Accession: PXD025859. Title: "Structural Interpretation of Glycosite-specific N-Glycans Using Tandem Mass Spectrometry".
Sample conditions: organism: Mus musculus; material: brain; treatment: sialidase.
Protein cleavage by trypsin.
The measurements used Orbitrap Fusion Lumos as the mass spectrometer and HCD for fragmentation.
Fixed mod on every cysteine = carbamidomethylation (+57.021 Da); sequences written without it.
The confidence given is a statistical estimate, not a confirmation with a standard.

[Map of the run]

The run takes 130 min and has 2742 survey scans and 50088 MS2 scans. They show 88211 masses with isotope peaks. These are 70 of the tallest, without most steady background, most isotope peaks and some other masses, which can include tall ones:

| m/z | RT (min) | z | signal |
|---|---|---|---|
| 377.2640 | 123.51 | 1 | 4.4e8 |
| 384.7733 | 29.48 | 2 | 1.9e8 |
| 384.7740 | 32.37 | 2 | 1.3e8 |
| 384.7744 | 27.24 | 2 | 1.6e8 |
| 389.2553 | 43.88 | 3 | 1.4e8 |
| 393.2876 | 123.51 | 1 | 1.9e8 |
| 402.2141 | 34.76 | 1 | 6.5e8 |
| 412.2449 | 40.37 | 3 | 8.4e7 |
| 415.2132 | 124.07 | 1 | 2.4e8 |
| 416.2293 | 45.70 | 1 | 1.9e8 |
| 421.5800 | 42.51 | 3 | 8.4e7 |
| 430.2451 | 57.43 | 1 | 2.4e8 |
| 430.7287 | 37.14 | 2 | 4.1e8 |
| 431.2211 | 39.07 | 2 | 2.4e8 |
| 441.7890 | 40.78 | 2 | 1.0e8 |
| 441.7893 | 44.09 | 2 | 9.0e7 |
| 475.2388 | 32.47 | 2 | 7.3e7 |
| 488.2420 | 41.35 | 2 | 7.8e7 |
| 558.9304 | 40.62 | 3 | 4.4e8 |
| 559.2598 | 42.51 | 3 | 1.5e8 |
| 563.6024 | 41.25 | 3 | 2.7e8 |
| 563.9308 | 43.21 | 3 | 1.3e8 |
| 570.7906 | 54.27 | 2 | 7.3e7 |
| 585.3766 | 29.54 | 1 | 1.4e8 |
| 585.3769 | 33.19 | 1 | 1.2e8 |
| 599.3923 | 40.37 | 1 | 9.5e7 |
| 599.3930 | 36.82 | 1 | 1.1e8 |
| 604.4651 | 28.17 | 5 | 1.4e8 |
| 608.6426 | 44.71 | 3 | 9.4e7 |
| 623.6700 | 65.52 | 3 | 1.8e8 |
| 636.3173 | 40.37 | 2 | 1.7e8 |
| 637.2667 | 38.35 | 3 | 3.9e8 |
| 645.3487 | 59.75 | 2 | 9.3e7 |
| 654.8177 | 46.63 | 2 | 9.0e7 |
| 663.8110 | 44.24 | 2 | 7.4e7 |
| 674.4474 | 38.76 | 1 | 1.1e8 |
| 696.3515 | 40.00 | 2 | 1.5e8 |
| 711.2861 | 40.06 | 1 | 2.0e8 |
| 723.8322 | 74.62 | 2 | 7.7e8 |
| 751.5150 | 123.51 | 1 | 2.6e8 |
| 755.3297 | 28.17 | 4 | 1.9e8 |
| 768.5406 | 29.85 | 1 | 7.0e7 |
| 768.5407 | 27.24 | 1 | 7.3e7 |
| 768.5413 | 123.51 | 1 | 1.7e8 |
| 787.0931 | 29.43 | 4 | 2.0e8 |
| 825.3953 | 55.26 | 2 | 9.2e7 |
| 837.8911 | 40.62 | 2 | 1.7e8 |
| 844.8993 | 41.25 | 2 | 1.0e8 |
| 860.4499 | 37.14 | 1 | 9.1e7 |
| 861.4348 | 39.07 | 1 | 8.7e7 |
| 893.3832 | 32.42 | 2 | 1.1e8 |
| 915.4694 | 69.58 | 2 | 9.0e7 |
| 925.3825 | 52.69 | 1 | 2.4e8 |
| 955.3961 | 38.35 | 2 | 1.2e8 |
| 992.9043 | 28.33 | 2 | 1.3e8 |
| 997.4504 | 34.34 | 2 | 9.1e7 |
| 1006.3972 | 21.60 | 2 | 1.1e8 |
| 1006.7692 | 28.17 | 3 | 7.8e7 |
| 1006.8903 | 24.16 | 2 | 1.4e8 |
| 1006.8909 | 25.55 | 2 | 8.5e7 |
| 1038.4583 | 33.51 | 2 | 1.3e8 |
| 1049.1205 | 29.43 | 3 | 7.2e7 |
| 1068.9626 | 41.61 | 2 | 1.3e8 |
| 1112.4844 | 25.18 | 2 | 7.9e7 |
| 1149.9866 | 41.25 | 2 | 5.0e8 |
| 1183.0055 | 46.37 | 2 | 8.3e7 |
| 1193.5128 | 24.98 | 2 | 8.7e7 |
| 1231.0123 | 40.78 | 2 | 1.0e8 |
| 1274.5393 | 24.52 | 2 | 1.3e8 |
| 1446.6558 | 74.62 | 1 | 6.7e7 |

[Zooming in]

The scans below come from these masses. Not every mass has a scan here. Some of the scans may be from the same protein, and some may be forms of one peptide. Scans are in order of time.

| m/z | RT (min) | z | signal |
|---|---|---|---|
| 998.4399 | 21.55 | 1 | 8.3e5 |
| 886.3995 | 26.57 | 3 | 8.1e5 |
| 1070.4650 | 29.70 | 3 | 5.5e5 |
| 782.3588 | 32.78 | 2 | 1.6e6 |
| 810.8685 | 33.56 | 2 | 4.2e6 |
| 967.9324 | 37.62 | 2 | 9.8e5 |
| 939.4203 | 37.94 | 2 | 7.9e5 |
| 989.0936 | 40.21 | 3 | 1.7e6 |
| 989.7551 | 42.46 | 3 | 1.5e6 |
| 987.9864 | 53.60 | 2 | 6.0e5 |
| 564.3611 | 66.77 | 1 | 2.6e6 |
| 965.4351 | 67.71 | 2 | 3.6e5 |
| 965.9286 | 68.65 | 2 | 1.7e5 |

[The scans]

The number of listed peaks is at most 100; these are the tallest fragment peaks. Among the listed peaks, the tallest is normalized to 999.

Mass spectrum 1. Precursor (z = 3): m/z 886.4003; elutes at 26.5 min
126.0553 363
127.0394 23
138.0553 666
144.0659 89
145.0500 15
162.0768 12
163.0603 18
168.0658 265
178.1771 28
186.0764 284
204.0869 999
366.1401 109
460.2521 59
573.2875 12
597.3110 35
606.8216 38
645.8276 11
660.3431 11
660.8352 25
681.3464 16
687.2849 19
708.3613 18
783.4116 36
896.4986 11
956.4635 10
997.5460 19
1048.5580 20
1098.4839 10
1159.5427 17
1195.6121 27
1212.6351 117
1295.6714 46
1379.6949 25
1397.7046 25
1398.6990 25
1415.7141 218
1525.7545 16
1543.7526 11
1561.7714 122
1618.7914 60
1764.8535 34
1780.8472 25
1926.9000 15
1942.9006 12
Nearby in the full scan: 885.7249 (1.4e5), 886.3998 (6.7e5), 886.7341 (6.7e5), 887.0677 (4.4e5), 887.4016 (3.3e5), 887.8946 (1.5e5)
ID: NTTISVHPSTR plus an N-glycan near 1445 Da; its composition is open
Probability correct: 90%
Explained peaks: 460.2521 y4, 597.3110 y5, 783.4116 y7, 896.4986 y8, 997.5460 y9, 138.0553 HexNAc fragment, 144.0659 HexNAc fragment, 168.0658 HexNAc-2H2O, 186.0764 HexNAc-H2O, 204.0869 HexNAc, 366.1401 HexHexNAc, 606.8216 Y0(2+), 708.3613 Y1(2+), 1212.6351 Y0, 1415.7141 Y1, 1561.7714 Y1+Fuc, 1618.7914 Y2, 1764.8535 Y2+Fuc, 1780.8472 Y3, 1942.9006 Y4

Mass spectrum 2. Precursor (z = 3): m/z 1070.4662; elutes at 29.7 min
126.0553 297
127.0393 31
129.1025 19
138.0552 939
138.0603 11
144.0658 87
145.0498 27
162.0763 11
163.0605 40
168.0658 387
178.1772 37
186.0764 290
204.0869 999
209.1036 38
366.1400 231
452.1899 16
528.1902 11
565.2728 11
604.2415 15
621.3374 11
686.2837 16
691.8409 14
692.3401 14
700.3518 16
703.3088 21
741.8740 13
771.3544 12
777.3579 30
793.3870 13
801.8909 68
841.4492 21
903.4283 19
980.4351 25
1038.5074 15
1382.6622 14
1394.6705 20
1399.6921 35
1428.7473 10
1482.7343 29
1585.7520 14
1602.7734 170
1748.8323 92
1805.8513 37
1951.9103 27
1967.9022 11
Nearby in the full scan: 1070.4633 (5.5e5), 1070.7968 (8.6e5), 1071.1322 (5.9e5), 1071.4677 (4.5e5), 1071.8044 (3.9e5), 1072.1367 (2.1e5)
ID: AHNELGTNSTSLR plus an N-glycan near 1810 Da; its composition is open
Probability correct: 90%
Explained peaks: 209.1036 b2, 162.0763 b3(2+), 452.1899 b4, 565.2728 b5, 138.0552 HexNAc fragment, 144.0658 HexNAc fragment, 168.0658 HexNAc-2H2O, 186.0764 HexNAc-H2O, 204.0869 HexNAc, 366.1400 HexHexNAc, 528.1902 Hex2HexNAc, 700.3518 Y0(2+), 801.8909 Y1(2+), 903.4283 Y2(2+), 1399.6921 Y0, 1602.7734 Y1, 1748.8323 Y1+Fuc, 1805.8513 Y2, 1951.9103 Y2+Fuc, 1967.9022 Y3

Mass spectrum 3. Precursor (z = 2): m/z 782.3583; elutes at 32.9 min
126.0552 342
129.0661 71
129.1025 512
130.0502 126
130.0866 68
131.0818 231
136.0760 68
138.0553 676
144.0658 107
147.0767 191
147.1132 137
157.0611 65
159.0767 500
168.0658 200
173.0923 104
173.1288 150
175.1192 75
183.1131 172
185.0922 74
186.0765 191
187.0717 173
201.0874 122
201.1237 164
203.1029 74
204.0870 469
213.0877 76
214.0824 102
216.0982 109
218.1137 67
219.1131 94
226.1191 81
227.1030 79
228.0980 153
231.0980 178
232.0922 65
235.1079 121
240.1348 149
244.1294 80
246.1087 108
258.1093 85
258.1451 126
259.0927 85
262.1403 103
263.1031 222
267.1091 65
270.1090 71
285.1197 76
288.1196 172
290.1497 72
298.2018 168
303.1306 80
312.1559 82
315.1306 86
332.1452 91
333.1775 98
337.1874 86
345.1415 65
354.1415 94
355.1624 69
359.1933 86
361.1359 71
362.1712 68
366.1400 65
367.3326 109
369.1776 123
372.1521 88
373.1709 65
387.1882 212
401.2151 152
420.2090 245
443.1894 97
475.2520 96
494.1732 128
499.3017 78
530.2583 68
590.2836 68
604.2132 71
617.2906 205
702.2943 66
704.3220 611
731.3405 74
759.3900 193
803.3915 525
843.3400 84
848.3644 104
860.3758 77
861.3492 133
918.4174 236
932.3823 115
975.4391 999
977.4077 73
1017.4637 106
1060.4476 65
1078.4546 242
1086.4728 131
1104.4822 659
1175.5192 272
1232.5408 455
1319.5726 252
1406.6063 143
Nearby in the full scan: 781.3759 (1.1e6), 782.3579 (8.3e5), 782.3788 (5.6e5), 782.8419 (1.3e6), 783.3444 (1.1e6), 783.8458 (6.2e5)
ID: VTEGVTEEEDKEAQ
Probability correct: 90%
Explained peaks: 147.0767 y1, 218.1137 y2, 475.2520 y4, 590.2836 y5, 848.3644 y7, 977.4077 y8, 1078.4546 y9, 201.1237 b2, 387.1882 b4, 129.0661 y1-H2O, 130.0502 y1-NH3, 201.0874 y2-NH3, 702.2943 y6-NH3, 1060.4476 y9-H2O, 183.1131 b2-H2O, 312.1559 b3-H2O, 369.1776 b4-H2O, 173.1288 a2, 359.1933 a4

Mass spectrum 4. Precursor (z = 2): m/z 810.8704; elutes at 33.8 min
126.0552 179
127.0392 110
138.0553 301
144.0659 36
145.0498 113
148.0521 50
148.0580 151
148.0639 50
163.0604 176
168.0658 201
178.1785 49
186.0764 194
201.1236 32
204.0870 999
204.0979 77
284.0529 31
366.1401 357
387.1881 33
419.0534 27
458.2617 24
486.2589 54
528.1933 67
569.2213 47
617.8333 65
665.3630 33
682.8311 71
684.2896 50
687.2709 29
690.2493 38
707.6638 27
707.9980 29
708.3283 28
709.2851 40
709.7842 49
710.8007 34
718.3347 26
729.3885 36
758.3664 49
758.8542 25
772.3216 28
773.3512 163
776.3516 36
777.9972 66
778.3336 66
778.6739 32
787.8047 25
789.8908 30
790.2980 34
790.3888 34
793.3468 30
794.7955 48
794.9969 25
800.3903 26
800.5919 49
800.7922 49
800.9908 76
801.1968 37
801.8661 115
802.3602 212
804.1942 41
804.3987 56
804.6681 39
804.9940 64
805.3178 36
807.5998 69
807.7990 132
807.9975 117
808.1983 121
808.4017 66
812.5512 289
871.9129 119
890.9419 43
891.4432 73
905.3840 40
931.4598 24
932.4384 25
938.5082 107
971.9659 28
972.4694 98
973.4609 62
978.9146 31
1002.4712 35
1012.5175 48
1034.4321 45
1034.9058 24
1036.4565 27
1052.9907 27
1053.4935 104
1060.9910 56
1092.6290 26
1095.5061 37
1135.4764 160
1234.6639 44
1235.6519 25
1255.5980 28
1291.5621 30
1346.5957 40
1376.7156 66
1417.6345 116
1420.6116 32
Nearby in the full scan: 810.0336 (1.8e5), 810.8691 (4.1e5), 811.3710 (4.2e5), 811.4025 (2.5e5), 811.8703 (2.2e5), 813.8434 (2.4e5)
Compared with scan 3, the neutral mass is about 57.02 Da heavier. Recurring here: scan 3's b2 and b4. Moved by the same mass: that scan's y1 to 204.0979 (y2 here), y7 to 905.3840 (y8 here), y8 to 1034.4321 (y9 here), y9 to 1135.4764 (y10 here).
ID: VTEGVTEEEDKEAQG
Probability correct: 98%
Explained peaks: 204.0979 y2, 905.3840 y8, 1034.4321 y9, 1135.4764 y10, 1291.5621 y12, 1420.6116 y13, 710.8007 y13(2+), 201.1236 b2, 387.1881 b4, 486.2589 b5, 1346.5957 b12, 1417.6345 b13, 773.3512 b14(2+), 458.2617 a5, 801.8661 parent-H2O(2+), 802.3602 parent-NH3(2+)

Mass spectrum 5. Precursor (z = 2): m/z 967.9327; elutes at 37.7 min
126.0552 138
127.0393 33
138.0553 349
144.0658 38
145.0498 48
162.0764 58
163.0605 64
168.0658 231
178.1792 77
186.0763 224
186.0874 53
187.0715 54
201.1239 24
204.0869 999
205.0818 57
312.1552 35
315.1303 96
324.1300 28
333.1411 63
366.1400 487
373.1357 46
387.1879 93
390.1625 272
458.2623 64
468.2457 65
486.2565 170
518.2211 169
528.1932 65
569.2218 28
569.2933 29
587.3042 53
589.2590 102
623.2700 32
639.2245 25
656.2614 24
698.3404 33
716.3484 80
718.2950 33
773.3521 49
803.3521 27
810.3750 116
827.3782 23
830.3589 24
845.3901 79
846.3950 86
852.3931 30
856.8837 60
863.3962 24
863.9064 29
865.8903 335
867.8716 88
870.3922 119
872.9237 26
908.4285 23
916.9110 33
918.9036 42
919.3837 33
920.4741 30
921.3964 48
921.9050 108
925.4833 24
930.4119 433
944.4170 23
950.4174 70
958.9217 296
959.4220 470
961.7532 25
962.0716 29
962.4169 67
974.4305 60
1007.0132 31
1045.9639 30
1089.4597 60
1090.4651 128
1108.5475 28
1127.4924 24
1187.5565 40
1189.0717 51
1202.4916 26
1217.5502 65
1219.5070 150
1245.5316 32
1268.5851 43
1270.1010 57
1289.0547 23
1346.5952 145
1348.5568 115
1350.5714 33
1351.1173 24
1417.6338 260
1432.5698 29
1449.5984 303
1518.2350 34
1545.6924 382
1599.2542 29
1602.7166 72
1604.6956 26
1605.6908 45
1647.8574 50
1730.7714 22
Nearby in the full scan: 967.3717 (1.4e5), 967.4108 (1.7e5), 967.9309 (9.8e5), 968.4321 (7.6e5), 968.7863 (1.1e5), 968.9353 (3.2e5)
Relative to scan 4, this peptide measures about 314.12 Da heavier. Shared peaks include that scan's b2, b4, b5, b12, b13 and b14(2+). Shifted by that mass: that scan's y2 to 518.2211 (y5 here), y8 to 1219.5070 (y11 here), y9 to 1348.5568 (y12 here), y10 to 1449.5984 (y13 here), y12 to 1605.6908 (y15 here).
ID: VTEGVTEEEDKEAQGQEG
Probability correct: 99%
Explained peaks: 205.0818 y2, 333.1411 y3, 390.1625 y4, 518.2211 y5, 589.2590 y6, 718.2950 y7, 846.3950 y8, 1090.4651 y10, 1219.5070 y11, 1348.5568 y12, 1449.5984 y13, 1605.6908 y15, 803.3521 y15(2+), 867.8716 y16(2+), 201.1239 b2, 387.1879 b4, 486.2565 b5, 587.3042 b6, 716.3484 b7, 845.3901 b8, 974.4305 b9, 1089.4597 b10, 1217.5502 b11, 1346.5952 b12, 1417.6338 b13, 1545.6924 b14, 773.3521 b14(2+), 1602.7166 b15, 1730.7714 b16, 865.8903 b16(2+), 930.4119 b17(2+), 187.0715 y2-H2O, 315.1303 y3-H2O, 373.1357 y4-NH3, 1202.4916 y11-NH3, 1432.5698 y13-NH3, 312.1552 b3-H2O, 468.2457 b5-H2O, 569.2933 b6-H2O, 698.3404 b7-H2O, 827.3782 b8-H2O, 856.8837 b16-H2O(2+), 921.9050 b17-NH3(2+), 458.2623 a5, 958.9217 parent-H2O(2+), 959.4220 parent-NH3(2+), 186.0874 int QG

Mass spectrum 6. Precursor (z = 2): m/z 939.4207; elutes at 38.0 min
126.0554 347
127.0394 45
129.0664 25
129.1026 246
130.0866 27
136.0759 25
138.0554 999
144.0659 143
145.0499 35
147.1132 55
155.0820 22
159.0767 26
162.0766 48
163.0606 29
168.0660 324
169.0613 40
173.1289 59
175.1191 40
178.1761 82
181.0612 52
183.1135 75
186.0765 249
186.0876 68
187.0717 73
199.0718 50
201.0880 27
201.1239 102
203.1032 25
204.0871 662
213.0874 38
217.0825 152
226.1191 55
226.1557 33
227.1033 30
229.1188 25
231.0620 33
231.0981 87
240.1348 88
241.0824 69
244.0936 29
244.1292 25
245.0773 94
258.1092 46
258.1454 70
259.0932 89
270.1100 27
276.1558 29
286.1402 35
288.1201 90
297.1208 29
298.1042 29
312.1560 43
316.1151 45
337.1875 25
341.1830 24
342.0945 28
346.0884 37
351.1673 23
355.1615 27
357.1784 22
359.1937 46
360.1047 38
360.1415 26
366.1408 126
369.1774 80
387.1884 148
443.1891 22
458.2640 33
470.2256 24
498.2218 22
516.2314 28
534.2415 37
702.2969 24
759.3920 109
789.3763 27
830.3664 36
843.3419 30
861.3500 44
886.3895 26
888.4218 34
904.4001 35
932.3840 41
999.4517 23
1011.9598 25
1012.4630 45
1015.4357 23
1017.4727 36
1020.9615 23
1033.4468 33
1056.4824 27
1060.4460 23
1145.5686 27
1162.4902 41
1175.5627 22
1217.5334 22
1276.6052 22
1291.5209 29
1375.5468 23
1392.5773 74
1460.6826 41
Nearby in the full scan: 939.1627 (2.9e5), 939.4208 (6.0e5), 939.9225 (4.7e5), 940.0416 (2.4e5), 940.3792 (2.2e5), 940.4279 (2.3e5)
Against scan 5, the neutral mass is about 57.02 Da lighter. Shared peaks include that scan's b2 and b4. Moved by the same mass: scan 5's y8 to 789.3763 (y7 here), y10 to 1033.4468 (y9 here), y11 to 1162.4902 (y10 here), y12 to 1291.5209 (y11 here), y13 to 1392.5773 (y12 here).
ID: VTEGVTEEEDKEAQGQE
Probability correct: 99%
Explained peaks: 789.3763 y7, 904.4001 y8, 1033.4468 y9, 1162.4902 y10, 1291.5209 y11, 1392.5773 y12, 201.1239 b2, 387.1884 b4, 258.1092 y2-H2O, 259.0932 y2-NH3, 316.1151 y3-NH3, 443.1891 y4-H2O, 886.3895 y8-H2O, 1015.4357 y9-H2O, 1375.5468 y12-NH3, 183.1135 b2-H2O, 312.1560 b3-H2O, 369.1774 b4-H2O, 173.1289 a2, 359.1937 a4

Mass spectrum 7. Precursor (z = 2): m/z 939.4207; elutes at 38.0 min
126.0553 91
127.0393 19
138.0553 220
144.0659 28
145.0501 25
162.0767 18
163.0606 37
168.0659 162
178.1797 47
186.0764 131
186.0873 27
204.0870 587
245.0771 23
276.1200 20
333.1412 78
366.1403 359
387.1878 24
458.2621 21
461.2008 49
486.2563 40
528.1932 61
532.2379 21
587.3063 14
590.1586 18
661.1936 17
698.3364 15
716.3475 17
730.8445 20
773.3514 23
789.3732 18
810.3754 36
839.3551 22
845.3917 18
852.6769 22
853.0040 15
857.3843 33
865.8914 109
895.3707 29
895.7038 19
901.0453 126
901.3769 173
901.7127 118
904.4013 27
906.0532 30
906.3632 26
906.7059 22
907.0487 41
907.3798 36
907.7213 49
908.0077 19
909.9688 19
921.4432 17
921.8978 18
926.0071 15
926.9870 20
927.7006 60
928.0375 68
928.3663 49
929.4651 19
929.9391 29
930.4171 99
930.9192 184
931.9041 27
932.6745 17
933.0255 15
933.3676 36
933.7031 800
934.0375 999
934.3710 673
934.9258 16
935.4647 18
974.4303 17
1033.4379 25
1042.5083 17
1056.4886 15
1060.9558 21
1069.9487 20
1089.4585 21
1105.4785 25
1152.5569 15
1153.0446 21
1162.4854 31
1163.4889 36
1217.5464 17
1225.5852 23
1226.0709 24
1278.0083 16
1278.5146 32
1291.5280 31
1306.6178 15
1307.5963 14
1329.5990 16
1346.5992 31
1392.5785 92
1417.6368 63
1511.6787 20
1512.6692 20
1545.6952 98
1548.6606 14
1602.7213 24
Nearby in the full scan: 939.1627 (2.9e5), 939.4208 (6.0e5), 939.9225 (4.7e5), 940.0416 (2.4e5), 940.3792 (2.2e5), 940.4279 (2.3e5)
Same precursor as scan 6 and at about the same time. The peaks in common include that scan's b4, y7, y8, y9, y10, y11 and y12.
ID: VTEGVTEEEDKEAQGQE
Probability correct: 99%
Explained peaks: 276.1200 y2, 333.1412 y3, 461.2008 y4, 532.2379 y5, 789.3732 y7, 904.4013 y8, 1033.4379 y9, 1162.4854 y10, 1291.5280 y11, 1392.5785 y12, 1548.6606 y14, 839.3551 y15(2+), 387.1878 b4, 486.2563 b5, 587.3063 b6, 716.3475 b7, 845.3917 b8, 974.4303 b9, 1089.4585 b10, 1217.5464 b11, 1346.5992 b12, 1417.6368 b13, 1545.6952 b14, 773.3514 b14(2+), 1602.7213 b15, 865.8914 b16(2+), 698.3364 b7-H2O, 857.3843 b16-NH3(2+), 458.2621 a5, 930.4171 parent-H2O(2+), 930.9192 parent-H2O(2+) M+1, 1163.4889 y10 M+1

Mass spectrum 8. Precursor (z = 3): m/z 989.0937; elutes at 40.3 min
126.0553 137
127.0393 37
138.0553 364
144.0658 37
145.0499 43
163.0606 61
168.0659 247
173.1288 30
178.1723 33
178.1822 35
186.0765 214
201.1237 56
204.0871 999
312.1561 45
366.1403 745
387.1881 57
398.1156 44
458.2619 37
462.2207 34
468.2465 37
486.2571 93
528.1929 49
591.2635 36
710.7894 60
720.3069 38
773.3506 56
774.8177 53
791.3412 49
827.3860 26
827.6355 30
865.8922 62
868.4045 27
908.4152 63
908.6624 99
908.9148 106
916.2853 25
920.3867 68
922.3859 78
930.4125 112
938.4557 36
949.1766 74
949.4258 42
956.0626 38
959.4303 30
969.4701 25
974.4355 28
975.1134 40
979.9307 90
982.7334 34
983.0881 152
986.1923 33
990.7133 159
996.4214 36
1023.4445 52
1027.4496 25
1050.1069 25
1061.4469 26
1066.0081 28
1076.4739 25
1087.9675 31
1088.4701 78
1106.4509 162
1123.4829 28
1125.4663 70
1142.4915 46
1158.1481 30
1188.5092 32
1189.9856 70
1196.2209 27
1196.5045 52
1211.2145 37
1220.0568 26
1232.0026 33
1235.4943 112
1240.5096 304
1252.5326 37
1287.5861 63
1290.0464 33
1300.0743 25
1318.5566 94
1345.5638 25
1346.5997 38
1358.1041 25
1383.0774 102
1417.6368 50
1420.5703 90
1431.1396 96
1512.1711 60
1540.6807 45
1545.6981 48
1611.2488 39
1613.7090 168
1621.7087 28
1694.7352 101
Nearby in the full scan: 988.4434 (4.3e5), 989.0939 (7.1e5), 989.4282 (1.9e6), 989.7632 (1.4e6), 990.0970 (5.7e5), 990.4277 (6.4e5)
Compared with scan 5, the neutral mass is about 1030.41 Da heavier. Recurring here: scan 5's b5, b9, b12, b13, b14, b14(2+), b16(2+) and b17(2+). Shifted by that mass, divided by the ion's charge: that scan's y2 to 1235.4943 (y11 here), y4 to 1420.5703 (y13 here), y15(2+) to 1318.5566 (y24(2+) here), y16(2+) to 1383.0774 (y25(2+) here).
ID: VTEGVTEEEDKEAQGQEGEEAEEGEEK
Probability correct: 99%
Explained peaks: 462.2207 y4, 591.2635 y5, 720.3069 y6, 791.3412 y7, 920.3867 y8, 1106.4509 y10, 1235.4943 y11, 1420.5703 y13, 710.7894 y13(2+), 774.8177 y14(2+), 996.4214 y18(2+), 1125.4663 y20(2+), 1189.9856 y21(2+), 1240.5096 y22(2+), 1290.0464 y23(2+), 1318.5566 y24(2+), 1383.0774 y25(2+), 922.3859 y25(3+), 201.1237 b2, 387.1881 b4, 486.2571 b5, 974.4355 b9, 1346.5997 b12, 1417.6368 b13, 1545.6981 b14, 773.3506 b14(2+), 865.8922 b16(2+), 930.4125 b17(2+), 1023.4445 b19(2+), 1087.9675 b20(2+), 1123.4829 b21(2+), 1252.5326 b23(2+), 1345.5638 b25(2+), 1232.0026 y22-NH3(2+), 312.1561 b3-H2O, 468.2465 b5-H2O, 827.3860 b8-H2O, 173.1288 a2, 458.2619 a5, 983.0881 parent-H2O(3+), 1088.4701 b20(2+) M+1

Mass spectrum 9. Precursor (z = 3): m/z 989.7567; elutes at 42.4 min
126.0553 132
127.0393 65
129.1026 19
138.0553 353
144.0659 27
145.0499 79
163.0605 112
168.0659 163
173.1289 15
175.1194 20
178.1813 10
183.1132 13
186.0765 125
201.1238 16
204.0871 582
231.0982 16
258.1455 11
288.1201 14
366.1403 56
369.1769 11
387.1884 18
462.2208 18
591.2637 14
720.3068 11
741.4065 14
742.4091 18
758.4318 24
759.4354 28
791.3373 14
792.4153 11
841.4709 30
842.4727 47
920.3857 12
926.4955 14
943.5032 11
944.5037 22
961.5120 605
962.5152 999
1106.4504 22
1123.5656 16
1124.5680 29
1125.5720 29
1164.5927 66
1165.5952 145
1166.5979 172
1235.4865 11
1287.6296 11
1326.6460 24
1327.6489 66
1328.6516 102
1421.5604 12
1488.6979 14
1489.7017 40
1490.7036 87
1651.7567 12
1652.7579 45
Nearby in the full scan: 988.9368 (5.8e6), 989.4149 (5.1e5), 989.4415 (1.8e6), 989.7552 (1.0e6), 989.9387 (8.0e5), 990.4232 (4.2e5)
ID: VTEGVTEEEDKEAQGQ(deam)EGEEAEEGEEK at M+1
Probability correct: 80%
Not ruled out: VTEGVTEEEDKEAQ(deam)GQEGEEAEEGEEK at M+1 - 5%
Explained peaks (best match): 462.2208 y4, 591.2637 y5, 720.3068 y6, 791.3373 y7, 920.3857 y8, 1106.4504 y10, 1235.4865 y11, 1421.5604 y13, 201.1238 b2, 387.1884 b4, 129.1026 y1-H2O, 258.1455 y2-H2O, 183.1132 b2-H2O, 369.1769 b4-H2O, 173.1289 a2

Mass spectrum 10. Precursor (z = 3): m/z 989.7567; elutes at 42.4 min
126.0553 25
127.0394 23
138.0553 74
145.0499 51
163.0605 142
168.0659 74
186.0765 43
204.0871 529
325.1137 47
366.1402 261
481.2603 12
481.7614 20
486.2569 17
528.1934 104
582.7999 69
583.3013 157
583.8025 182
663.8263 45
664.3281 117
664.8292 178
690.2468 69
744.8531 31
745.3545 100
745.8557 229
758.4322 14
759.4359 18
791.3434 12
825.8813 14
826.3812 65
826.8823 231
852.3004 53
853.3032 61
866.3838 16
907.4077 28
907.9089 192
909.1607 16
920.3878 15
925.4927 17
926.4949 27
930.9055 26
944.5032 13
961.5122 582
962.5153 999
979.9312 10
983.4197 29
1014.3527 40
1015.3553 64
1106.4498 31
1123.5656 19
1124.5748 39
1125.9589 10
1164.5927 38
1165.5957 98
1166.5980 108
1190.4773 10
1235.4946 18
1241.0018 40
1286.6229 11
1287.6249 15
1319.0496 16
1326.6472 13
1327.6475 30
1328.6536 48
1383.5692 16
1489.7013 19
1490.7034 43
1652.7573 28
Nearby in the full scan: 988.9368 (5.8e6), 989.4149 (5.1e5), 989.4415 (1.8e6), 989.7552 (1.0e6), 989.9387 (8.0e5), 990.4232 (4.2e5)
ID: VTEGVTEEEDKEAQ(deam)GQEGEEAEEGEEK at M+1
Probability correct: 50%
Not ruled out: VTEGVTEEEDKEAQGQ(deam)EGEEAEEGEEK at M+1 - 30%
Explained peaks (best match): 791.3434 y7, 920.3878 y8, 1106.4498 y10, 1235.4946 y11, 1125.9589 y20(2+), 1190.4773 y21(2+), 1241.0018 y22(2+), 1319.0496 y24(2+), 1383.5692 y25(2+), 486.2569 b5, 866.3838 b16(2+), 930.9055 b17(2+), 983.4197 parent-H2O(3+)

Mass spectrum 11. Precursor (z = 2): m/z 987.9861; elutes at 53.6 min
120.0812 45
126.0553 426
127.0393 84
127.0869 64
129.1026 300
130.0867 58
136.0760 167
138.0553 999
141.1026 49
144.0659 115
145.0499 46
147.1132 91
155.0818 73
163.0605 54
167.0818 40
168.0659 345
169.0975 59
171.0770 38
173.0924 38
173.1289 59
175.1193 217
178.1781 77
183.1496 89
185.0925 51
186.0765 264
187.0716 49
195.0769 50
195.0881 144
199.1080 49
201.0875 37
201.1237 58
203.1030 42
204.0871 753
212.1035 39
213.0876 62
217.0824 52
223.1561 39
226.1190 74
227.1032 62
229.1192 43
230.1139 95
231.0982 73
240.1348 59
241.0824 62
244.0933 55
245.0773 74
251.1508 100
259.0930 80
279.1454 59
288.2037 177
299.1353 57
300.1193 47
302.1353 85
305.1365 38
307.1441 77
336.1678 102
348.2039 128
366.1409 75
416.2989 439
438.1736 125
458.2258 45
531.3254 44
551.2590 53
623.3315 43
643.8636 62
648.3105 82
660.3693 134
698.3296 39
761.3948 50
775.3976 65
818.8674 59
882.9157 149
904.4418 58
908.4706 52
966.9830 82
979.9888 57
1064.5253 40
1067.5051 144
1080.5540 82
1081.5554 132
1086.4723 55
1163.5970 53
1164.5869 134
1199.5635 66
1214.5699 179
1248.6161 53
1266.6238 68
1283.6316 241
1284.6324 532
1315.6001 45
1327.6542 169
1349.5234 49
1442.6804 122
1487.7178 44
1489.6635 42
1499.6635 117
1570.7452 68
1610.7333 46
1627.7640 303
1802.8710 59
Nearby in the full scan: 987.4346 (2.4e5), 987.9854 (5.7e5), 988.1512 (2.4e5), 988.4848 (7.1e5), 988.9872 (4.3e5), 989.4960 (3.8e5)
ID: PLHGQDLFYEDEDLRK
Probability correct: 99%
Explained peaks: 147.1132 y1, 416.2989 y3, 531.3254 y4, 660.3693 y5, 775.3976 y6, 904.4418 y7, 1067.5051 y8, 1214.5699 y9, 1327.6542 y10, 1442.6804 y11, 1570.7452 y12, 1627.7640 y13, 882.9157 y14(2+), 348.2039 b3, 648.3105 b6, 761.3948 b7, 908.4706 b8, 1315.6001 b11, 129.1026 y1-H2O, 130.0867 y1-NH3, 1610.7333 y13-NH3, 183.1496 a2, 438.1736 int HGQD, 120.0812 immonium F, 136.0760 immonium Y

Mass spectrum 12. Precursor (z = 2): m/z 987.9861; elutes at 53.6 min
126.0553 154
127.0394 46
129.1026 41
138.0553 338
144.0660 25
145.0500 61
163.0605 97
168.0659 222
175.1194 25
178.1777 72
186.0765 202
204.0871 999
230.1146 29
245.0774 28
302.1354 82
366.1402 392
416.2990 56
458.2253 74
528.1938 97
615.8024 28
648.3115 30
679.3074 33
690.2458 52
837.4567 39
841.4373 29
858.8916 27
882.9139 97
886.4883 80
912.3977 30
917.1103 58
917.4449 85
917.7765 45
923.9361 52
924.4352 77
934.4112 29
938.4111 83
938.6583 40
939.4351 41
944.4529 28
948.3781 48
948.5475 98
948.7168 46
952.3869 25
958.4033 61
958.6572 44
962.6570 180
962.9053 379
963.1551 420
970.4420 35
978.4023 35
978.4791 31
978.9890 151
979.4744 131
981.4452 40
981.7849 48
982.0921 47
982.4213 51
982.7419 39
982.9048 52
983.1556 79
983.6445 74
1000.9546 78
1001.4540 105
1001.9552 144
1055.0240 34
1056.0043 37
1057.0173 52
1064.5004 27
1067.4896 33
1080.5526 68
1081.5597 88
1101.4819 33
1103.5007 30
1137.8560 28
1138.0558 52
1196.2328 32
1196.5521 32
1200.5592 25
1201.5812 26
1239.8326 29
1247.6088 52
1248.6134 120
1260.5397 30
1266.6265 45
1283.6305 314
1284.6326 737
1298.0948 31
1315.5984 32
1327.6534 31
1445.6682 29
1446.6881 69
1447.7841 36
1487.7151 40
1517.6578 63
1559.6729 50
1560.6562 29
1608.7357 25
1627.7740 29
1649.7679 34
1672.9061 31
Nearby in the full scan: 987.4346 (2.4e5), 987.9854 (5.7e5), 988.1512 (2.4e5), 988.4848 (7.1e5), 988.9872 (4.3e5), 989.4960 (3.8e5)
The same precursor as scan 11 and at about the same time. Recurring here: that scan's b6, b11, y3, y10, y13 and y14(2+).
ID: PLHGQDLFYEDEDLRK
Probability correct: 60%
Explained peaks: 416.2990 y3, 1327.6534 y10, 1627.7740 y13, 882.9139 y14(2+), 648.3115 b6, 1200.5592 b10, 1315.5984 b11, 1559.6729 b13, 129.1026 y1-H2O, 1196.5521 y9-H2O, 978.9890 parent-H2O(2+), 979.4744 parent-NH3(2+)

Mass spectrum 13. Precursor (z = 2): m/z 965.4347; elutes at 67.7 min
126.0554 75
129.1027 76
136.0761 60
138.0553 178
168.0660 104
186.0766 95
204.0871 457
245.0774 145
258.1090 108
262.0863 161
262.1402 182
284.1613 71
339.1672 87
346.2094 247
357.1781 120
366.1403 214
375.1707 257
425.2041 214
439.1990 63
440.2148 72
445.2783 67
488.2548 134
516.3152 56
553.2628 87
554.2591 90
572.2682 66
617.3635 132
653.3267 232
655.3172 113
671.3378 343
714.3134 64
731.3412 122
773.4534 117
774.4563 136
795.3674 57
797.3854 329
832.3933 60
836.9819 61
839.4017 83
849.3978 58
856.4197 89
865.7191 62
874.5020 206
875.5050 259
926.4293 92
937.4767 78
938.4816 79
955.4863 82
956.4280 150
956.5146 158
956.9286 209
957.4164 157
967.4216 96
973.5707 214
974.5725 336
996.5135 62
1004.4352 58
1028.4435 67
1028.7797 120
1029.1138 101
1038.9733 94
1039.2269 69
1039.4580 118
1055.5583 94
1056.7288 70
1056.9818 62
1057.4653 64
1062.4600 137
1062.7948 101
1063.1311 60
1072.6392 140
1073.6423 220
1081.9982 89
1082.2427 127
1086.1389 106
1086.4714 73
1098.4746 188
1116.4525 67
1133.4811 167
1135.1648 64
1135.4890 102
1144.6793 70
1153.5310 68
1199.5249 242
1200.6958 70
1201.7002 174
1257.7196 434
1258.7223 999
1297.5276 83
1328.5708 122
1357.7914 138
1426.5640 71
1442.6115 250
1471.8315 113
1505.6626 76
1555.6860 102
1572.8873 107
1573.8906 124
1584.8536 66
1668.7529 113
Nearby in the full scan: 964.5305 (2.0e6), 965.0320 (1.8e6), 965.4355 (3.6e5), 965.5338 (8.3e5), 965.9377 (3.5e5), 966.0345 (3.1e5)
ID: TCLLNETGDEPFEYKN
Probability correct: 99%
Explained peaks: 553.2628 y4, 797.3854 y6, 926.4293 y7, 1098.4746 y9, 1199.5249 y10, 1328.5708 y11, 1442.6115 y12, 1555.6860 y13, 262.0863 b2, 375.1707 b3, 488.2548 b4, 731.3412 b6, 832.3933 b7, 1004.4352 b9, 1133.4811 b10, 714.3134 b6-NH3, 1116.4525 b10-NH3, 956.4280 parent-H2O(2+), 956.9286 parent-NH3(2+), 339.1672 int LNE-H2O, 357.1781 int LNE, 136.0761 immonium Y

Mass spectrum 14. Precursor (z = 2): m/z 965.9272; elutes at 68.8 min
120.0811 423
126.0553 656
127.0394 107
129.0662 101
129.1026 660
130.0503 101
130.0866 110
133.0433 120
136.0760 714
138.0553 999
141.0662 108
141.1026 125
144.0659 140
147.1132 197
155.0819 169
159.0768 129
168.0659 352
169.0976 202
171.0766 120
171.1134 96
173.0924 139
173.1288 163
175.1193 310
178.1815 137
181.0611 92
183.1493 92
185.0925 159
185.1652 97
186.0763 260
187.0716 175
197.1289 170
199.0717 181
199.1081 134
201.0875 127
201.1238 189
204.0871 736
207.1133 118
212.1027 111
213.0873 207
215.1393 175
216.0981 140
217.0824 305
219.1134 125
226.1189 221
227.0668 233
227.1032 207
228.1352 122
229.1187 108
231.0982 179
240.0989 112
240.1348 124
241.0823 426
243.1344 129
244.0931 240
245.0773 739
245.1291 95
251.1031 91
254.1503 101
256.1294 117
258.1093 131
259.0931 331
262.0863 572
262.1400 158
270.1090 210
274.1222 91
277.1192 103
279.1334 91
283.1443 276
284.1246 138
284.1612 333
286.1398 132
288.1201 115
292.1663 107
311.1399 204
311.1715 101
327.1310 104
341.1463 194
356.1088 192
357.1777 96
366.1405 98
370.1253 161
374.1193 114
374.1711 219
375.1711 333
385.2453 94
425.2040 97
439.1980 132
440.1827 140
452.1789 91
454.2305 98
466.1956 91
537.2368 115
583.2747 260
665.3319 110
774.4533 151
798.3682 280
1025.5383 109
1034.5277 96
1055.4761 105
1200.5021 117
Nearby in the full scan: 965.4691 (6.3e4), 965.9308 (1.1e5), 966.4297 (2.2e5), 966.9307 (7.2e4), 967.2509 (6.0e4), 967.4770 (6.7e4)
ID: TCLLNETGDEPFEYKN(deam)
Probability correct: 35%
Explained peaks: 262.1400 y2, 425.2040 y3, 798.3682 y6, 1200.5021 y10, 262.0863 b2, 375.1711 b3, 120.0811 immonium F, 133.0433 immonium C(cam), 136.0760 immonium Y

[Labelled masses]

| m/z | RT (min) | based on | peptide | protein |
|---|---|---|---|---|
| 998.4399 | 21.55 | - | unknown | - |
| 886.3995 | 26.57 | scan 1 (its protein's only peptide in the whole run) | NTTISVHPSTR, glycosylated (about 1445 Da of glycan, composition uncertain) | Vcam1 (rests on one peptide) |
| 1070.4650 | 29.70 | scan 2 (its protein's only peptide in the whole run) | AHNELGTNSTSLR plus an N-glycan near 1810 Da; its composition is open | Islr2 (rests on one peptide) |
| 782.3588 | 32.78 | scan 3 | VTEGVTEEEDKEAQ | Nefh |
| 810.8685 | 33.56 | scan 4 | VTEGVTEEEDKEAQG | Nefh |
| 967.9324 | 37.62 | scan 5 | VTEGVTEEEDKEAQGQEG | Nefh |
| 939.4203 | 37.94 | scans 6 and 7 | VTEGVTEEEDKEAQGQE | Nefh |
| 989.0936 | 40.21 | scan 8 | VTEGVTEEEDKEAQGQEGEEAEEGEEK | Nefh |
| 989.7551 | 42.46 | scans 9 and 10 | VTEGVTEEEDKEAQGQ(deam)EGEEAEEGEEK at M+1 (uncertain) | Nefh |
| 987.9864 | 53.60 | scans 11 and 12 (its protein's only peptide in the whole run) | PLHGQDLFYEDEDLRK | Pacs1 (rests on one peptide) |
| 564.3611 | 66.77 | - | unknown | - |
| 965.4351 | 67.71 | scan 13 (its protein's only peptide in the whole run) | TCLLNETGDEPFEYKN | GLUL (rests on one peptide) |
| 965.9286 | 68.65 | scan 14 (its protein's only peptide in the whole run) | TCLLNETGDEPFEYKN(deam) (only a guess) | GLUL, if the peptide is right (rests on one peptide) |

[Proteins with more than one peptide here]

- Scans 3, 4, 5, 6, 7, 8 and 9: 5 peptides of Neurofilament heavy polypeptide (Nefh, P19246). These scans cover residues 464-490 of its 1090 residues. Scan 10 may belong here too.